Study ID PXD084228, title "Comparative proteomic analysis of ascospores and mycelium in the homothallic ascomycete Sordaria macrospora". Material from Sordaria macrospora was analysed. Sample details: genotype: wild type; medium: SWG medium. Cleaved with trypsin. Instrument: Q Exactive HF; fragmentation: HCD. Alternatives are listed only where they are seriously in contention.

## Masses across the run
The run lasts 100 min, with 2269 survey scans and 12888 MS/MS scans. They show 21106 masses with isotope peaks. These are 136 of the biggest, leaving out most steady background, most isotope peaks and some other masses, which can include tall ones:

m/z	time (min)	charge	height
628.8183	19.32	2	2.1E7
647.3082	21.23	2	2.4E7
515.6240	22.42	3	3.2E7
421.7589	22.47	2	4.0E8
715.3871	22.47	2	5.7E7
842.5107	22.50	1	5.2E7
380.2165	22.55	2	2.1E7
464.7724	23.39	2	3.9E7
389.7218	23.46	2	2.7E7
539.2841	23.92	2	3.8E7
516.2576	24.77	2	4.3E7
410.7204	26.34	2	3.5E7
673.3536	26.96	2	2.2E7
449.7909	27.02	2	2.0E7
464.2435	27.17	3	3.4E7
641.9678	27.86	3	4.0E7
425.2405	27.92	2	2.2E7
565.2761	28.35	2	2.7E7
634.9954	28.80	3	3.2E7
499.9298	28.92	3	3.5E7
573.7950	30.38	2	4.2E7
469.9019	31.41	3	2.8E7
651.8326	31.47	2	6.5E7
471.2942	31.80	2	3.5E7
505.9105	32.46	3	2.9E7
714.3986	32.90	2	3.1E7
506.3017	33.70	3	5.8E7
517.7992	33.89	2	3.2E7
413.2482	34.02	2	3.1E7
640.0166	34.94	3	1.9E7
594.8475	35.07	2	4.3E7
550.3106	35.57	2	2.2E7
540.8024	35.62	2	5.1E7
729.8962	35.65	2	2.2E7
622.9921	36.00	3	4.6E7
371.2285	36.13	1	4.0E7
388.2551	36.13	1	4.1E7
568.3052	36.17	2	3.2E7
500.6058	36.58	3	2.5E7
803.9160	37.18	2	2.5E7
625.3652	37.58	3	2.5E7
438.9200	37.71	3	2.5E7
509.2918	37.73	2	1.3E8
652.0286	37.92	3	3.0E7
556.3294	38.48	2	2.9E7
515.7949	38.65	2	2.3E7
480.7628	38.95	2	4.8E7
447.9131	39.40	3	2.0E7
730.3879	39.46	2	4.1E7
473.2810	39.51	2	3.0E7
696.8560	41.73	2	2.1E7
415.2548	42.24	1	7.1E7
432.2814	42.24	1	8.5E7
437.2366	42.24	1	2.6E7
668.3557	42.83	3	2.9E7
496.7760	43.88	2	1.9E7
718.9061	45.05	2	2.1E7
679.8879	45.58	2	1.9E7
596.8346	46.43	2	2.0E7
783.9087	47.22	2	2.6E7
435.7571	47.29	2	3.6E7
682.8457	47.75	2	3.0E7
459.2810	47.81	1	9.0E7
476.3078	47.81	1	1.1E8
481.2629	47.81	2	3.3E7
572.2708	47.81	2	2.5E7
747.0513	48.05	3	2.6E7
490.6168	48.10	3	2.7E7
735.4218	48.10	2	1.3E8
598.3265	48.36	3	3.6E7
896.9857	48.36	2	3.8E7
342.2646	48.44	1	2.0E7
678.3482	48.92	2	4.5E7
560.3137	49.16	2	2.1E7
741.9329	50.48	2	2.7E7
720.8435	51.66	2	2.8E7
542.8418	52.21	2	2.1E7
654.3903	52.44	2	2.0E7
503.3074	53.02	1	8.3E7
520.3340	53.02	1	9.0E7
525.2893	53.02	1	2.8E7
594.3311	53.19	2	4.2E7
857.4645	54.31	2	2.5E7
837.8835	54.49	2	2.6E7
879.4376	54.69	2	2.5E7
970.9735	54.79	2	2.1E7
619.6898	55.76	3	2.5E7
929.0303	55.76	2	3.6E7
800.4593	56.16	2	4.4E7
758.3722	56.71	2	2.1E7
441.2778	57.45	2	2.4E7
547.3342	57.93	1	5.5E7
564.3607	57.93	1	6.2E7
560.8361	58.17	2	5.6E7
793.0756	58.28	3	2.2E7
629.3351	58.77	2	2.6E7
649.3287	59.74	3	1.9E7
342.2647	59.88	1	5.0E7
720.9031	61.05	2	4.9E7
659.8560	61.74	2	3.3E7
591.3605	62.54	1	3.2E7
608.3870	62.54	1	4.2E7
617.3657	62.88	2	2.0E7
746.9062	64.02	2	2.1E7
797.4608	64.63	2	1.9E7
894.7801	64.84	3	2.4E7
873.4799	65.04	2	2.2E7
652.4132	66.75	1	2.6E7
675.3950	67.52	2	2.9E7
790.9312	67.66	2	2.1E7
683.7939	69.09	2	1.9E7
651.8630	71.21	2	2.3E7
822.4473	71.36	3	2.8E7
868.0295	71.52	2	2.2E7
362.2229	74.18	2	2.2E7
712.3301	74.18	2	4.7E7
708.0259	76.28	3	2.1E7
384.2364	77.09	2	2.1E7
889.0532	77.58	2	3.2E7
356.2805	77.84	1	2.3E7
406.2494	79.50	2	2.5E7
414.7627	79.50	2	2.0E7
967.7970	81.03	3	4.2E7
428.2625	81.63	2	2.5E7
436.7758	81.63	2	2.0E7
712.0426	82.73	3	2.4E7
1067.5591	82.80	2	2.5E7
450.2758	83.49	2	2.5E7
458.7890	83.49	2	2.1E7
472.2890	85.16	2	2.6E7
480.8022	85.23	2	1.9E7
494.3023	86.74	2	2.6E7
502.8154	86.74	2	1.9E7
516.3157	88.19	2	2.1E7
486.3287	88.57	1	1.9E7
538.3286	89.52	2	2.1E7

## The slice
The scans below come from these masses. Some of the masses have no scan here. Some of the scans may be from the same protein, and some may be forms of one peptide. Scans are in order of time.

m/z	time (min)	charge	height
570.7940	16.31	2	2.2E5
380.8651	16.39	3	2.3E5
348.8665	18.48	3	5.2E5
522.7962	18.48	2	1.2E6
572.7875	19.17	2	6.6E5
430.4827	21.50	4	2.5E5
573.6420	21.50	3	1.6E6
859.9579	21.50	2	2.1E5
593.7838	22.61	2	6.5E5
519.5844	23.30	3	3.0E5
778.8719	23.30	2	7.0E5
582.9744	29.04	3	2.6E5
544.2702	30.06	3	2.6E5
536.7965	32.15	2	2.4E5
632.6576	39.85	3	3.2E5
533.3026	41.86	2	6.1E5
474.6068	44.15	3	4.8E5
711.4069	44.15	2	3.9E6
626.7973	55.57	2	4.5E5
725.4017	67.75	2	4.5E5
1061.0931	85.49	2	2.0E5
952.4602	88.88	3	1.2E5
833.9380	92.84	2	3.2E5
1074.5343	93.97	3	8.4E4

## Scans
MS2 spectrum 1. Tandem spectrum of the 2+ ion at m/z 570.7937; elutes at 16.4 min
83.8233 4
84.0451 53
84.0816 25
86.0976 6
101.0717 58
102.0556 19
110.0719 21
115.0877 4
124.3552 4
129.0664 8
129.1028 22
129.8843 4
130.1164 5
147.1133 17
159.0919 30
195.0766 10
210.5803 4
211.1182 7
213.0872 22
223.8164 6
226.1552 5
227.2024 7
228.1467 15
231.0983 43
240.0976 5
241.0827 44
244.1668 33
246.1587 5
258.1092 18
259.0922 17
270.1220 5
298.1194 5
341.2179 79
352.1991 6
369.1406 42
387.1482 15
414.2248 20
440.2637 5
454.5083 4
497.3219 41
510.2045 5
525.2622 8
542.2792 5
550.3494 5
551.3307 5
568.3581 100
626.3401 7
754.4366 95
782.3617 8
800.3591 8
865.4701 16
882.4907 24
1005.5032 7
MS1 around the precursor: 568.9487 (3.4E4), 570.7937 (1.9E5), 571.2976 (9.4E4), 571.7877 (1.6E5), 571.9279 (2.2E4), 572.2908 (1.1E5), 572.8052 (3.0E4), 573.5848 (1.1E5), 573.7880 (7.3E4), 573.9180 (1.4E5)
Fragment matches:
  147.1133 y1
  244.1668 y2
  341.2179 y3
  497.3219 y4
  568.3581 y5
  754.4366 y6
  882.4907 y7
  259.0922 b2
  387.1482 b3
  800.3591 b6
  129.1028 y1-H2O
  226.1552 y2-H2O
  551.3307 y5-NH3
  865.4701 y7-NH3
  241.0827 b2-H2O
  369.1406 b3-H2O
  782.3617 b6-H2O
  102.0556 a1
  231.0983 a2
  228.1467 internal AR
  240.0976 internal EQ-H2O
  258.1092 internal EQ
  414.2248 internal WAR
  542.2792 internal QWAR
  84.0451 immonium E-H2O
  84.0816 immonium K-NH3
  101.0717 immonium Q
  159.0919 immonium W
What it could be:
1. EEQWARPPK (confidence 99%)
Protein: CRAL-TRIO domain-containing protein (SMACR_03703, A0A8S9A4I2)

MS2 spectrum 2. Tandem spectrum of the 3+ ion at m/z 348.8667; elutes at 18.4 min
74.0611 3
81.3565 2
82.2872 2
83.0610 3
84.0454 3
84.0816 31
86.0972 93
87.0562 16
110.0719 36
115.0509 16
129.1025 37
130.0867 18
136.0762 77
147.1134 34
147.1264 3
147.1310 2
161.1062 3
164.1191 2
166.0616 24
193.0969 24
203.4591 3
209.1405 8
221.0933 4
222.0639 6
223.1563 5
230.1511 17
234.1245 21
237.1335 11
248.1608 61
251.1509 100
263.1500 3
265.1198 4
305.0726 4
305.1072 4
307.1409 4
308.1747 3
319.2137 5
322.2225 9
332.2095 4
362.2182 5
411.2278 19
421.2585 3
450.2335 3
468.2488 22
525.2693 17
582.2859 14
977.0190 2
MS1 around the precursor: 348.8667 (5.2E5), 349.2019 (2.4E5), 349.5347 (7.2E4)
Fragment matches:
  147.1134 y1
  74.0611 y1++
  248.1608 y2
  411.2278 y3
  468.2488 y4
  525.2693 y5
  582.2859 y6
  251.1509 b2
  129.1025 y1-H2O
  130.0867 y1-NH3
  230.1511 y2-H2O
  450.2335 y4-H2O
  332.2095 b3-H2O
  223.1563 a2
  322.2225 a3
  87.0562 internal GG-CO
  115.0509 internal GG
  193.0969 internal GY-CO
  209.1405 internal HV-CO
  221.0933 internal GY
  237.1335 internal HV
  265.1198 internal YT
  84.0816 immonium K-NH3
  86.0972 immonium L/I
  110.0719 immonium H
  136.0762 immonium Y
What it could be:
1. IHVLGGGYTK (confidence 99%)
Protein: CRAL-TRIO domain-containing protein (SMACR_03703, A0A8S9A4I2)

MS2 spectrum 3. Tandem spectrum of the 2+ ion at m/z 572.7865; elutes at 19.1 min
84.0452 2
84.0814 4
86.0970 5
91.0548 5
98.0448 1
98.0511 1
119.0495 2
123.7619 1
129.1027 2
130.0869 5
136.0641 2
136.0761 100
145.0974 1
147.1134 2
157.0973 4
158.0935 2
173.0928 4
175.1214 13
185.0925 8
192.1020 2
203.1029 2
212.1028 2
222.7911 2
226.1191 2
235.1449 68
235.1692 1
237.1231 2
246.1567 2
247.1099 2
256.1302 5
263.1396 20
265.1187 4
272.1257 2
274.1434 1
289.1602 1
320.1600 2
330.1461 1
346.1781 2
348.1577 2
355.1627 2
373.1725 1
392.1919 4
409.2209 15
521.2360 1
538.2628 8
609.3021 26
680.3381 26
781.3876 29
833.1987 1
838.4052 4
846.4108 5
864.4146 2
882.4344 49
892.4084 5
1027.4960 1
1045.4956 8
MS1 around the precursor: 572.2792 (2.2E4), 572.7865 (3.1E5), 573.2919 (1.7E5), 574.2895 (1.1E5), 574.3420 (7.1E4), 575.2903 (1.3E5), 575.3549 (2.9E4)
Fragment matches:
  175.1214 y1
  246.1567 y2
  409.2209 y3
  538.2628 y4
  609.3021 y5
  680.3381 y6
  781.3876 y7
  882.4344 y8
  1045.4956 y9
  263.1396 b2
  158.0935 y1-NH3
  392.1919 y3-NH3
  521.2360 y4-NH3
  1027.4960 y9-H2O
  346.1781 b3-H2O
  235.1449 a2
  145.0974 internal TA-CO
  173.0928 internal TA
  185.0925 internal TT-H2O
  203.1029 internal TT
  237.1231 internal YT-CO
  247.1099 internal YT-H2O
  265.1187 internal YT
  272.1257 internal AAE
  373.1725 internal TAAE
  84.0452 immonium E-H2O
  136.0761 immonium Y
What it could be:
1. VYTTAAEYAR (confidence 99%)
Protein: Phosphoribosylaminoimidazole-succinocarboxamide synthase (SMACR_02892, A0A8S8ZIL8)

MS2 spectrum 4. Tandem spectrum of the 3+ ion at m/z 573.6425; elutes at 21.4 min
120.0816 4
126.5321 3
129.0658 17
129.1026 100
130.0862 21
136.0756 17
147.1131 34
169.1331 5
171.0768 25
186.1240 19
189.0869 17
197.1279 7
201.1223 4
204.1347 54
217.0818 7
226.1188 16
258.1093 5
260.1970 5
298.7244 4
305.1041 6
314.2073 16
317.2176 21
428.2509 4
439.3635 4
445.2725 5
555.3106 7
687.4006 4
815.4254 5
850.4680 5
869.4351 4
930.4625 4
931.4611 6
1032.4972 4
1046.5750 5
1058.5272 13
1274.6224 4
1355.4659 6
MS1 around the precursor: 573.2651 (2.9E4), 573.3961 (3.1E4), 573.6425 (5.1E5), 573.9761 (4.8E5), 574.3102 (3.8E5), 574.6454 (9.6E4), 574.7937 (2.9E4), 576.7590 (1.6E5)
Fragment matches:
  147.1131 y1
  204.1347 y2
  317.2176 y3
  445.2725 y4
  687.4006 y6
  850.4680 y7
  1046.5750 y9
  217.0818 b2
  869.4351 b8
  1032.4972 b9
  1274.6224 b11
  129.1026 y1-H2O
  130.0862 y1-NH3
  186.1240 y2-H2O
  428.2509 y4-NH3
  189.0869 a2
  169.1331 internal PV-CO
  197.1279 internal PV
  258.1093 internal EQ
  136.0756 immonium Y
What it could be:
1. TDKDGRPVYIEQLGK (confidence 99%)
Protein: CRAL-TRIO domain-containing protein (SMACR_03703, A0A8S9A4I2)

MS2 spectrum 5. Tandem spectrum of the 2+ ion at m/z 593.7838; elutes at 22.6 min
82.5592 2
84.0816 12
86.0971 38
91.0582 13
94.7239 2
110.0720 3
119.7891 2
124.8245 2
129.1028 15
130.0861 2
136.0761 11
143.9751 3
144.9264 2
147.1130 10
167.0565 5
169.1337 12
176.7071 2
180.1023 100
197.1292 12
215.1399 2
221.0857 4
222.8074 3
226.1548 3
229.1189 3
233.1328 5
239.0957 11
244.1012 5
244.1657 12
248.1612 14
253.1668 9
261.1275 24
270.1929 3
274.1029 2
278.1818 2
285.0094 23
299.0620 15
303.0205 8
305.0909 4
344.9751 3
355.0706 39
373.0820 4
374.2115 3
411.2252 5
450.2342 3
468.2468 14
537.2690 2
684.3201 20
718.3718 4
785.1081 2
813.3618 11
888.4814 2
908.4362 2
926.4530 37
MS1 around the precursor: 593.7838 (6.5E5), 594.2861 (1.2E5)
Fragment matches:
  147.1130 y1
  248.1612 y2
  411.2252 y3
  468.2468 y4
  684.3201 y6
  813.3618 y7
  926.4530 y8
  261.1275 b2
  374.2115 b3
  129.1028 y1-H2O
  130.0861 y1-NH3
  450.2342 y4-H2O
  908.4362 y8-H2O
  197.1292 b2-CH4SO
  233.1328 a2
  274.1029 internal SEG
  84.0816 immonium K-NH3
  86.0971 immonium L/I
  136.0761 immonium Y
What it could be:
1. LM(ox)LESEGYTK (confidence 90%)
Protein: CRAL-TRIO domain-containing protein (SMACR_03703, A0A8S9A4I2)

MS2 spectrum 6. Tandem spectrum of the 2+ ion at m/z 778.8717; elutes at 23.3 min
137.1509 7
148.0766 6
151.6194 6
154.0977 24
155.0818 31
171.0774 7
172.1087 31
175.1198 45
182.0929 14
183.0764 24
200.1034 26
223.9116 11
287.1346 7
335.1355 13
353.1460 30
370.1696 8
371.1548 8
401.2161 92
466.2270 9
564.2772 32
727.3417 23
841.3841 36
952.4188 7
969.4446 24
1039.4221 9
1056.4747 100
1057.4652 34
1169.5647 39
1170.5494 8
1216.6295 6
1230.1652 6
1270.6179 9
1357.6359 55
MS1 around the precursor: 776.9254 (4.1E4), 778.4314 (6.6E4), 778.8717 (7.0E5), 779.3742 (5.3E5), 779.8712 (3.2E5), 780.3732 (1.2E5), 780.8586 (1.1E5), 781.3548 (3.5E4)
Fragment matches:
  175.1198 y1
  401.2161 y3
  564.2772 y4
  727.3417 y5
  841.3841 y6
  969.4446 y7
  1056.4747 y8
  1169.5647 y9
  1270.6179 y10
  1357.6359 y11
  200.1034 b2
  287.1346 b3
  952.4188 y7-NH3
  182.0929 b2-H2O
  183.0764 b2-NH3
  370.1696 b4-H2O
  371.1548 b4-NH3
  172.1087 a2
What it could be:
1. QASTLSQNYYPER (confidence 99%)
Protein: CRAL-TRIO domain-containing protein (SMACR_03703, A0A8S9A4I2)

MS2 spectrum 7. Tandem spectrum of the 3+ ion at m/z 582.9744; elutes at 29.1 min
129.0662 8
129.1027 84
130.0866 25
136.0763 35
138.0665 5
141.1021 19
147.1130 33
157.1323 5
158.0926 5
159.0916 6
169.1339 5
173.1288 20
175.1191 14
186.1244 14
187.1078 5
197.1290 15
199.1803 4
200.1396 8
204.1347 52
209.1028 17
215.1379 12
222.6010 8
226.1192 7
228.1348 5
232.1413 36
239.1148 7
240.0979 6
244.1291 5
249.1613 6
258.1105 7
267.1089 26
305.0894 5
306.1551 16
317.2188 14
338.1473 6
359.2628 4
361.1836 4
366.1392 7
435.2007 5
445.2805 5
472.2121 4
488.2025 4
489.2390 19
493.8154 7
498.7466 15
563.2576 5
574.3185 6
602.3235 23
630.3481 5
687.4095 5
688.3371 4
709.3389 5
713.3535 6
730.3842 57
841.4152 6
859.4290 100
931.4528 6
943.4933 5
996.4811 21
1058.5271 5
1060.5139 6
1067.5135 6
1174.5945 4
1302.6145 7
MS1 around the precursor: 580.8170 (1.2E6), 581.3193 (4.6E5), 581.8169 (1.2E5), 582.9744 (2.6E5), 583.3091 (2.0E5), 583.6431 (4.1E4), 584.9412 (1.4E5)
Relative to scan 4, the neutral mass is about 28.00 Da heavier. Shared peaks include scan 4's y1, y2, y3, y4 and y6. Moved by the same mass: scan 4's b9 to 1060.5139, b11 to 1302.6145.
Fragment matches:
  147.1130 y1
  204.1347 y2
  317.2188 y3
  445.2805 y4
  574.3185 y5
  687.4095 y6
  630.3481 y11++
  488.2025 b4
  1060.5139 b9
  1302.6145 b11
  129.1027 y1-H2O
  130.0866 y1-NH3
  186.1244 y2-H2O
  187.1078 y2-NH3
  602.3235 internal PVYIE
  136.0763 immonium Y
What it could be:
1. (fo)-TDKDGRPVYIEQLGK (confidence 80%)
Protein: CRAL-TRIO domain-containing protein (SMACR_03703, A0A8S9A4I2), if the peptide is right

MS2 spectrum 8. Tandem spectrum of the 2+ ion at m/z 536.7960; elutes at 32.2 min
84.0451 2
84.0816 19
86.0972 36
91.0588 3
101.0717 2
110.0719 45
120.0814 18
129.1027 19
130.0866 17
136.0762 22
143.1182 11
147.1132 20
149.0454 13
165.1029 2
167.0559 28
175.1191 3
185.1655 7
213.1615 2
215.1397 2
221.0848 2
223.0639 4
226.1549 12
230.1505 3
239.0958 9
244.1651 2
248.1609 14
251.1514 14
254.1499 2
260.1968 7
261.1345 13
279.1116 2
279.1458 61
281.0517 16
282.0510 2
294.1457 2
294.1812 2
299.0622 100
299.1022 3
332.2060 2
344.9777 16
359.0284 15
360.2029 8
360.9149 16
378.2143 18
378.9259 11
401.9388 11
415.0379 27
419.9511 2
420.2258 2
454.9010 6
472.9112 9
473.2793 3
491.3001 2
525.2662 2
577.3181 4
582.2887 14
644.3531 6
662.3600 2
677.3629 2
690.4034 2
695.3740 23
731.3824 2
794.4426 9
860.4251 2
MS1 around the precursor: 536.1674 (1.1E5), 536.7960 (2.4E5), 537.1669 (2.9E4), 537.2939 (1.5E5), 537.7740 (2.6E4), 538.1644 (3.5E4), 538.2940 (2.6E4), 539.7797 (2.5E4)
Against scan 2, the neutral mass is about 28.00 Da heavier. Shared peaks include scan 2's y1, y2, y5 and y6. Shifted by that mass: scan 2's b2 to 279.1458.
Fragment matches:
  147.1132 y1
  248.1609 y2
  525.2662 y5
  582.2887 y6
  695.3740 y7
  794.4426 y8
  279.1458 b2
  378.2143 b3
  491.3001 b4
  662.3600 b7
  129.1027 y1-H2O
  130.0866 y1-NH3
  230.1505 y2-H2O
  677.3629 y7-H2O
  261.1345 b2-H2O
  360.2029 b3-H2O
  644.3531 b7-H2O
  251.1514 a2
  185.1655 internal VL-CO
  213.1615 internal VL
  84.0816 immonium K-NH3
  86.0972 immonium L/I
  110.0719 immonium H
  136.0762 immonium Y
What it could be:
1. (fo)-IHVLGGGYTK (confidence 85%)
Protein: CRAL-TRIO domain-containing protein (SMACR_03703, A0A8S9A4I2)

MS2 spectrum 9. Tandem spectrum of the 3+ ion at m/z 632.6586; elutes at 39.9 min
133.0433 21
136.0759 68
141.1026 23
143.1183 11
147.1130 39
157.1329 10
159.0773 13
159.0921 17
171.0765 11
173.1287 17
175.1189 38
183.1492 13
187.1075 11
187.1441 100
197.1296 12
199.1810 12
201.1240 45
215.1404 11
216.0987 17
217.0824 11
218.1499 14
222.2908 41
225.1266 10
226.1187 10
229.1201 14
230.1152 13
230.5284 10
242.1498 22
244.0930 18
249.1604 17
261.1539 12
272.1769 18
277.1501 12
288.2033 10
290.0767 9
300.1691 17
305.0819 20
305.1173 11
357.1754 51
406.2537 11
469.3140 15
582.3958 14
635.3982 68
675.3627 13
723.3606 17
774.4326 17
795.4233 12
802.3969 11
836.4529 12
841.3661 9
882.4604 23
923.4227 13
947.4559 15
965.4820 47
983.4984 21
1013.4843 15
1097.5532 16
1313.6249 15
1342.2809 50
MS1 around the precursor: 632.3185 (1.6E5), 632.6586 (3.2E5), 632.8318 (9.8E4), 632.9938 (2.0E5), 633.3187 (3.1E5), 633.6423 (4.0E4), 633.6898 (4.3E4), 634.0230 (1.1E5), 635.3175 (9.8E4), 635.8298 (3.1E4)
Fragment matches:
  175.1189 y1
  288.2033 y2
  635.3982 y5
  795.4233 y6
  882.4604 y7
  983.4984 y8
  1097.5532 y9
  1313.6249 y11
  242.1498 b2
  357.1754 b3
  133.0433 immonium C(cam)
What it could be:
1. IQDLLSENTSC(cam)PHLLR (confidence 99%)
Protein: Fumarylacetoacetase (SMACR_03257, A0A8S9A425)

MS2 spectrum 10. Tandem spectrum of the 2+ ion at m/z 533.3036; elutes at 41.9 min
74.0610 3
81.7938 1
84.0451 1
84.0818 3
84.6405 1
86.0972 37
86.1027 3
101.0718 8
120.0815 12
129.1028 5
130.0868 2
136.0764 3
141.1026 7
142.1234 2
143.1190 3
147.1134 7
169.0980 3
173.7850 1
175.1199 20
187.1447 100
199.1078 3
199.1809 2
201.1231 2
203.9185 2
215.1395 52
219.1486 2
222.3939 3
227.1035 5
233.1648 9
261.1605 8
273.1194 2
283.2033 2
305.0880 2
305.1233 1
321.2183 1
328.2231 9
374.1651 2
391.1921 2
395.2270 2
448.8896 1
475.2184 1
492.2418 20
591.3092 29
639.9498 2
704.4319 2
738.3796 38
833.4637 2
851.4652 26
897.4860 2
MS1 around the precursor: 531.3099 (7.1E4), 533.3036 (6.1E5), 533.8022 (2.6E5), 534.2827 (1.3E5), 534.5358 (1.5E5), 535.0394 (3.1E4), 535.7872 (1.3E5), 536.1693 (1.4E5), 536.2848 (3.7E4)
Fragment matches:
  175.1199 y1
  391.1921 y3
  492.2418 y4
  591.3092 y5
  738.3796 y6
  851.4652 y7
  215.1395 b2
  328.2231 b3
  273.1194 y2-NH3
  374.1651 y3-NH3
  475.2184 y4-NH3
  74.0610 a1
  187.1447 a2
  201.1231 internal VT
  233.1648 internal LF-CO
  261.1605 internal LF
  86.0972 immonium L/I
  120.0815 immonium F
What it could be:
1. TLLFVTTDR (confidence 99%)
Protein: Phosphoribosylaminoimidazole-succinocarboxamide synthase (SMACR_02892, A0A8S8ZIL8)

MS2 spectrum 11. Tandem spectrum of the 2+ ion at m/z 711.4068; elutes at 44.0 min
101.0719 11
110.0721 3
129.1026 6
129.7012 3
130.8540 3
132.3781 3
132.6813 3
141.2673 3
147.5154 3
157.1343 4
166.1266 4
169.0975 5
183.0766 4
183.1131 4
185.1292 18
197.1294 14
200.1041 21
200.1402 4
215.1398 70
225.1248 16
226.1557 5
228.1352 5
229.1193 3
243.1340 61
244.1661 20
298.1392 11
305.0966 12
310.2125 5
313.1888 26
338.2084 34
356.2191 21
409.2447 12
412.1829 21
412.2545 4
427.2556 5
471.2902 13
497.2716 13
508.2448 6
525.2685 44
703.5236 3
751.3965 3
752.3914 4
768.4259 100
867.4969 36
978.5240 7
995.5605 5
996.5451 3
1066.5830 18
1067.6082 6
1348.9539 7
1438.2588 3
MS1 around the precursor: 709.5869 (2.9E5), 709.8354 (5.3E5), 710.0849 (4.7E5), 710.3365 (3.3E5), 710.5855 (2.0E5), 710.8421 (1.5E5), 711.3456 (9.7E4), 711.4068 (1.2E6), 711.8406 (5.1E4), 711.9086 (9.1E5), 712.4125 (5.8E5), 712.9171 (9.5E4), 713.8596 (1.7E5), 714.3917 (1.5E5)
Fragment matches:
  244.1661 y2
  471.2902 y4
  768.4259 y7
  867.4969 y8
  995.5605 y9
  1066.5830 y10
  243.1340 b2
  356.2191 b3
  427.2556 b4
  129.1026 y1-H2O
  226.1557 y2-H2O
  751.3965 y7-NH3
  978.5240 y9-NH3
  225.1248 b2-H2O
  338.2084 b3-H2O
  409.2447 b4-H2O
  215.1398 a2
  157.1343 internal LA-CO
  169.0975 internal PA
  185.1292 internal LA
  197.1294 internal VP
  200.1041 internal AQ
  200.1402 internal QV-CO
  228.1352 internal QV
  298.1392 internal PAE
  313.1888 internal LAQ
  412.1829 internal PAEN
  412.2545 internal LAQV
  525.2685 internal PAENL
  101.0719 immonium Q
What it could be:
1. ELLAQVPAENLPK (confidence 99%)
Protein: CRAL-TRIO domain-containing protein (SMACR_03703, A0A8S9A4I2)

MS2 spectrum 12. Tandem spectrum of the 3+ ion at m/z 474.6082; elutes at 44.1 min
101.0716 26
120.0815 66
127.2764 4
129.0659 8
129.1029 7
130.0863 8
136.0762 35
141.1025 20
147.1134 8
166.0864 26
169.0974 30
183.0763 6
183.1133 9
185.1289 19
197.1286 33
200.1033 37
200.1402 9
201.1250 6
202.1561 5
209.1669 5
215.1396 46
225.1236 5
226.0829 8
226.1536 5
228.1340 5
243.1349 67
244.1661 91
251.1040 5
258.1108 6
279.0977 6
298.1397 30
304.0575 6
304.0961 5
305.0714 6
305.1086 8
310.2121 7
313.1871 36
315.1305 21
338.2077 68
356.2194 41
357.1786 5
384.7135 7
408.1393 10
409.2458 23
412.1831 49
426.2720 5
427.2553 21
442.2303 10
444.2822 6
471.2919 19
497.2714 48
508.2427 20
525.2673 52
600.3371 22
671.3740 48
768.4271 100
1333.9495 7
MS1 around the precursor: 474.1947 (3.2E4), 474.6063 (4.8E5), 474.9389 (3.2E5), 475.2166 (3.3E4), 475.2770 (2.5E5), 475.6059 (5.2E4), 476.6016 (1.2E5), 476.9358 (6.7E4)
The same neutral mass as scan 11, at another charge and at about the same time. Recurring here: scan 11's b2, b3, b4, y2, y4 and y7.
Fragment matches:
  147.1134 y1
  244.1661 y2
  471.2919 y4
  600.3371 y5
  671.3740 y6
  768.4271 y7
  384.7135 y7++
  243.1349 b2
  356.2194 b3
  427.2553 b4
  129.1029 y1-H2O
  130.0863 y1-NH3
  226.1536 y2-H2O
  225.1236 b2-H2O
  338.2077 b3-H2O
  409.2458 b4-H2O
  215.1396 a2
  141.1025 internal PA-CO
  169.0974 internal PA
  185.1289 internal LA
  197.1286 internal VP
  200.1033 internal AQ
  200.1402 internal QV-CO
  228.1340 internal QV
  298.1397 internal PAE
  313.1871 internal LAQ
  315.1305 internal AEN
  357.1786 internal ENL
  412.1831 internal PAEN
  426.2720 internal LLAQ
  525.2673 internal PAENL
  101.0716 immonium Q
What it could be:
1. ELLAQVPAENLPK (confidence 99%)
Protein: CRAL-TRIO domain-containing protein (SMACR_03703, A0A8S9A4I2)

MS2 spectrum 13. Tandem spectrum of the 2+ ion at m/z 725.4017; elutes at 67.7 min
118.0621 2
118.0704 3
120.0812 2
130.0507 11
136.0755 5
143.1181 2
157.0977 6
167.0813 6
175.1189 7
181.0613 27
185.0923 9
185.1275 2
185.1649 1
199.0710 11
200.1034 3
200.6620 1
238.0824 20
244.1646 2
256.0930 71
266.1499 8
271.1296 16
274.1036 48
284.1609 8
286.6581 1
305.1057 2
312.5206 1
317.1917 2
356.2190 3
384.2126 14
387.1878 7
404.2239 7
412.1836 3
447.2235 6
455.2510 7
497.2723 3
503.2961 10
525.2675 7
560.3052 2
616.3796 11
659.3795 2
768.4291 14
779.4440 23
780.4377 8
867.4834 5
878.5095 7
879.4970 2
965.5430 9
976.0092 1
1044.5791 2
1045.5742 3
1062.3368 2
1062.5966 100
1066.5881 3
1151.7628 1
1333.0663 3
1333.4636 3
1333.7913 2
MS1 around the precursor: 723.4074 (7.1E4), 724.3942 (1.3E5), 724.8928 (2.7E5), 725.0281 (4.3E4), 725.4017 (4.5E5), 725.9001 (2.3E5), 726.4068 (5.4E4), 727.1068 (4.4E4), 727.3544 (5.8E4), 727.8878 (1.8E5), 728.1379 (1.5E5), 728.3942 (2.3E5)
Relative to scan 12, this peptide measures about 27.99 Da heavier. Recurring here: that scan's y2 and y7. Shifted by that mass: that scan's b3 to 384.2126, b4 to 455.2510.
Fragment matches:
  244.1646 y2
  768.4291 y7
  867.4834 y8
  1066.5881 y10
  271.1296 b2
  384.2126 b3
  455.2510 b4
  779.4440 b7
  130.0507 a1
  356.2190 a3
What it could be:
1. (fo)-ELLAQVPAENLPK (confidence 90%)
Protein: CRAL-TRIO domain-containing protein (SMACR_03703, A0A8S9A4I2)

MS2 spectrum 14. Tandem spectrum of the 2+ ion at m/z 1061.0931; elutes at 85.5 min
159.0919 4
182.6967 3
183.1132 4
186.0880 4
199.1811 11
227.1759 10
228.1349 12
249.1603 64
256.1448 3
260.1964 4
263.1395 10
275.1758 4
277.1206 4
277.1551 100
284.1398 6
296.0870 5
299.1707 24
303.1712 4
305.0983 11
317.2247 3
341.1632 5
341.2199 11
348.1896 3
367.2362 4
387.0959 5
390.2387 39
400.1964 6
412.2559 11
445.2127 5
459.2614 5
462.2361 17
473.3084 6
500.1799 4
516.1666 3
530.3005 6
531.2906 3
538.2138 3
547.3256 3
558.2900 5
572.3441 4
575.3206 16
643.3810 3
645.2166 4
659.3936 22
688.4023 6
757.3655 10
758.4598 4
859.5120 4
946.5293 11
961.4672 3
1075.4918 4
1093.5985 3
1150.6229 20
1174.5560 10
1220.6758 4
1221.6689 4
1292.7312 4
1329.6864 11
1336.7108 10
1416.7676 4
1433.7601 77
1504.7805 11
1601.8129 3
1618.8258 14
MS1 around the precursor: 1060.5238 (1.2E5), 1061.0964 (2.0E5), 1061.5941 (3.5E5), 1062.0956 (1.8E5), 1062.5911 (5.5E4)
Fragment matches:
  260.1964 y2
  473.3084 y4
  659.3936 y5
  758.4598 y6
  859.5120 y7
  946.5293 y8
  1093.5985 y9
  1150.6229 y10
  1336.7108 y11
  1433.7601 y12
  1504.7805 y13
  1618.8258 y14
  277.1551 b2
  390.2387 b3
  688.4023 b6
  1601.8129 y14-NH3
  249.1603 a2
  186.0880 internal NA
  199.1811 internal LI-CO
  227.1759 internal LI
  228.1349 internal IN
  256.1448 internal PW-CO
  284.1398 internal PW
  299.1707 internal INA
  341.1632 internal PWG
  341.2199 internal LIN
  400.1964 internal VWN
  412.2559 internal LINA
  159.0919 immonium W
What it could be:
1. LYLINAPWGFSTVWNVIK (confidence 90%)
Protein: CRAL-TRIO domain-containing protein (SMACR_03703, A0A8S9A4I2)

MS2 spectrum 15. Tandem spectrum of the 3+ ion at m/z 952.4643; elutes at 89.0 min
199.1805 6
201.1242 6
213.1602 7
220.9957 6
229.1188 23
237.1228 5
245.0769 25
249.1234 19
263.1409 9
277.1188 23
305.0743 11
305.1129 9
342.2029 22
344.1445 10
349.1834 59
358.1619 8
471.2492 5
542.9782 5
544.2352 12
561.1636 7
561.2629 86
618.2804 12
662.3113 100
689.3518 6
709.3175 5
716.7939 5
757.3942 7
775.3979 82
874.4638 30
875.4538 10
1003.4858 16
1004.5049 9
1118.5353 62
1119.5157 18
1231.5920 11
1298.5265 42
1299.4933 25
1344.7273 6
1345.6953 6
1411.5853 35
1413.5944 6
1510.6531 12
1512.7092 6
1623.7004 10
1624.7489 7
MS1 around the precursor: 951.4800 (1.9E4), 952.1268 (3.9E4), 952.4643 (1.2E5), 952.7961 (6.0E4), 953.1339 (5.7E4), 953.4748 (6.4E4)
Fragment matches:
  349.1834 y3
  561.2629 y5
  662.3113 y6
  775.3979 y7
  874.4638 y8
  1003.4858 y9
  1118.5353 y10
  1231.5920 y11
  1344.7273 y12
  277.1188 b2
  709.3175 b6
  1298.5265 b11
  1411.5853 b12
  1510.6531 b13
  544.2352 y5-NH3
  757.3942 y7-H2O
  249.1234 a2
  201.1242 internal LD-CO
  213.1602 internal IV
  229.1188 internal LD
  245.0769 internal DE
  342.2029 internal LID
  344.1445 internal DDI
  358.1619 internal LDE
  471.2492 internal LIDE
What it could be:
1. FEFGLDEETDDIVLIDEVLTPDSSR with an M+1 precursor (confidence 99%)
Protein: Phosphoribosylaminoimidazole-succinocarboxamide synthase (SMACR_02892, A0A8S8ZIL8)

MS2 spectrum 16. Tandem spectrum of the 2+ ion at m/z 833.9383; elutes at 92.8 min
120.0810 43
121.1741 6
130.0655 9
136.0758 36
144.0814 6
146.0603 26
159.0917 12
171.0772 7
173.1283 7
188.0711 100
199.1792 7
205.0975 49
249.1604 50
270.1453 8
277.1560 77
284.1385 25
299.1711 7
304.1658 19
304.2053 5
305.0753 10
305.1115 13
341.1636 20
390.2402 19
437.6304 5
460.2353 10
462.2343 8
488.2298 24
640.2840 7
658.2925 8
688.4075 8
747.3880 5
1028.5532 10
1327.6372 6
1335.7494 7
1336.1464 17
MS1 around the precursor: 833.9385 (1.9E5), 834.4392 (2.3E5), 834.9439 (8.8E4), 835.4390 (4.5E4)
Against scan 14, this peptide measures about 454.31 Da lighter. Shared peaks include that scan's b2, b3 and b6.
Fragment matches:
  205.0975 y1
  304.1658 y2
  277.1560 b2
  390.2402 b3
  688.4075 b6
  1028.5532 b9
  249.1604 a2
  284.1385 internal PW
  299.1711 internal INA
  341.1636 internal PWG
  488.2298 internal PWGF
  120.0810 immonium F
  136.0758 immonium Y
  159.0917 immonium W
What it could be:
1. LYLINAPWGFSTVW (confidence 90%)
Protein: CRAL-TRIO domain-containing protein (SMACR_03703, A0A8S9A4I2)

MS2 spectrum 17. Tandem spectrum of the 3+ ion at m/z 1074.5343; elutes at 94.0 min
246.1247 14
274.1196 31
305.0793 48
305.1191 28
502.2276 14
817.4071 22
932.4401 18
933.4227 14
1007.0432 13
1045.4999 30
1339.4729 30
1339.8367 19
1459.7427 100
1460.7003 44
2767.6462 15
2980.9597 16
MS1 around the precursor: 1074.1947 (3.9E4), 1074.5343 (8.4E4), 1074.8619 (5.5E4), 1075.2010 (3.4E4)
Fragment matches:
  817.4071 y7
  932.4401 y8
  1045.4999 y9
  1459.7427 y13
  274.1196 b2
  502.2276 b4
  246.1247 a2
What it could be:
1. SWLDIDPSSDFSLANIPFGIIDTPEDVTR with an M+1 precursor (confidence 55%)
Protein: Fumarylacetoacetase (SMACR_03257, A0A8S9A425), if the peptide is right

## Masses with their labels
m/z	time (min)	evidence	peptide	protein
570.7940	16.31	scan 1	EEQWARPPK	CRAL-TRIO domain-containing protein (A0A8S9A4I2)
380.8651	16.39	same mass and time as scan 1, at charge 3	EEQWARPPK	CRAL-TRIO domain-containing protein (A0A8S9A4I2)
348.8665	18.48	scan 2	IHVLGGGYTK	CRAL-TRIO domain-containing protein (A0A8S9A4I2)
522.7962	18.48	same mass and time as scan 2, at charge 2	IHVLGGGYTK	CRAL-TRIO domain-containing protein (A0A8S9A4I2)
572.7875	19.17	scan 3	VYTTAAEYAR	Phosphoribosylaminoimidazole-succinocarboxamide synthase (A0A8S8ZIL8)
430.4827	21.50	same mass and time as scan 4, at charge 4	TDKDGRPVYIEQLGK	CRAL-TRIO domain-containing protein (A0A8S9A4I2)
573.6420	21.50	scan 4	TDKDGRPVYIEQLGK	CRAL-TRIO domain-containing protein (A0A8S9A4I2)
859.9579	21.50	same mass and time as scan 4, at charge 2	TDKDGRPVYIEQLGK	CRAL-TRIO domain-containing protein (A0A8S9A4I2)
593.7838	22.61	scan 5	LM(ox)LESEGYTK	CRAL-TRIO domain-containing protein (A0A8S9A4I2)
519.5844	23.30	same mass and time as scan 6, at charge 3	QASTLSQNYYPER	CRAL-TRIO domain-containing protein (A0A8S9A4I2)
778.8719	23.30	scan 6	QASTLSQNYYPER	CRAL-TRIO domain-containing protein (A0A8S9A4I2)
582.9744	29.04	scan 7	(fo)-TDKDGRPVYIEQLGK (uncertain)	CRAL-TRIO domain-containing protein (A0A8S9A4I2), if the peptide is right
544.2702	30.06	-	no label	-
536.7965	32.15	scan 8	(fo)-IHVLGGGYTK	CRAL-TRIO domain-containing protein (A0A8S9A4I2)
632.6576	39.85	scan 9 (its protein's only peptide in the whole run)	IQDLLSENTSC(cam)PHLLR	Fumarylacetoacetase (A0A8S9A425) (rests on one peptide)
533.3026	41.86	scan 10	TLLFVTTDR	Phosphoribosylaminoimidazole-succinocarboxamide synthase (A0A8S8ZIL8)
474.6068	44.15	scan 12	ELLAQVPAENLPK	CRAL-TRIO domain-containing protein (A0A8S9A4I2)
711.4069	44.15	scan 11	ELLAQVPAENLPK	CRAL-TRIO domain-containing protein (A0A8S9A4I2)
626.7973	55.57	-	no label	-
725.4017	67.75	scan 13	(fo)-ELLAQVPAENLPK	CRAL-TRIO domain-containing protein (A0A8S9A4I2)
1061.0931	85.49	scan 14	LYLINAPWGFSTVWNVIK	CRAL-TRIO domain-containing protein (A0A8S9A4I2)
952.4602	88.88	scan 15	FEFGLDEETDDIVLIDEVLTPDSSR with an M+1 precursor	Phosphoribosylaminoimidazole-succinocarboxamide synthase (A0A8S8ZIL8)
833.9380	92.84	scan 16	LYLINAPWGFSTVW	CRAL-TRIO domain-containing protein (A0A8S9A4I2)
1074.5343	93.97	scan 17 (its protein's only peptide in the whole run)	SWLDIDPSSDFSLANIPFGIIDTPEDVTR with an M+1 precursor (uncertain)	Fumarylacetoacetase (A0A8S9A425), if the peptide is right (rests on one peptide)

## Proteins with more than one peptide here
- Scans 1, 2, 4, 5, 6, 8, 11, 12, 13, 14 and 16: 8 peptides of CRAL-TRIO domain-containing protein (SMACR_03703, A0A8S9A4I2). These scans cover residues 40-49, 112-126, 194-206, 210-227, 238-260 and 282-290 of its 340 residues. Scan 7 may belong here too.
- Scans 3, 10 and 15: 3 peptides of Phosphoribosylaminoimidazole-succinocarboxamide synthase (SMACR_02892, A0A8S8ZIL8). These scans cover residues 32-40, 194-203 and 214-238 of its 307 residues.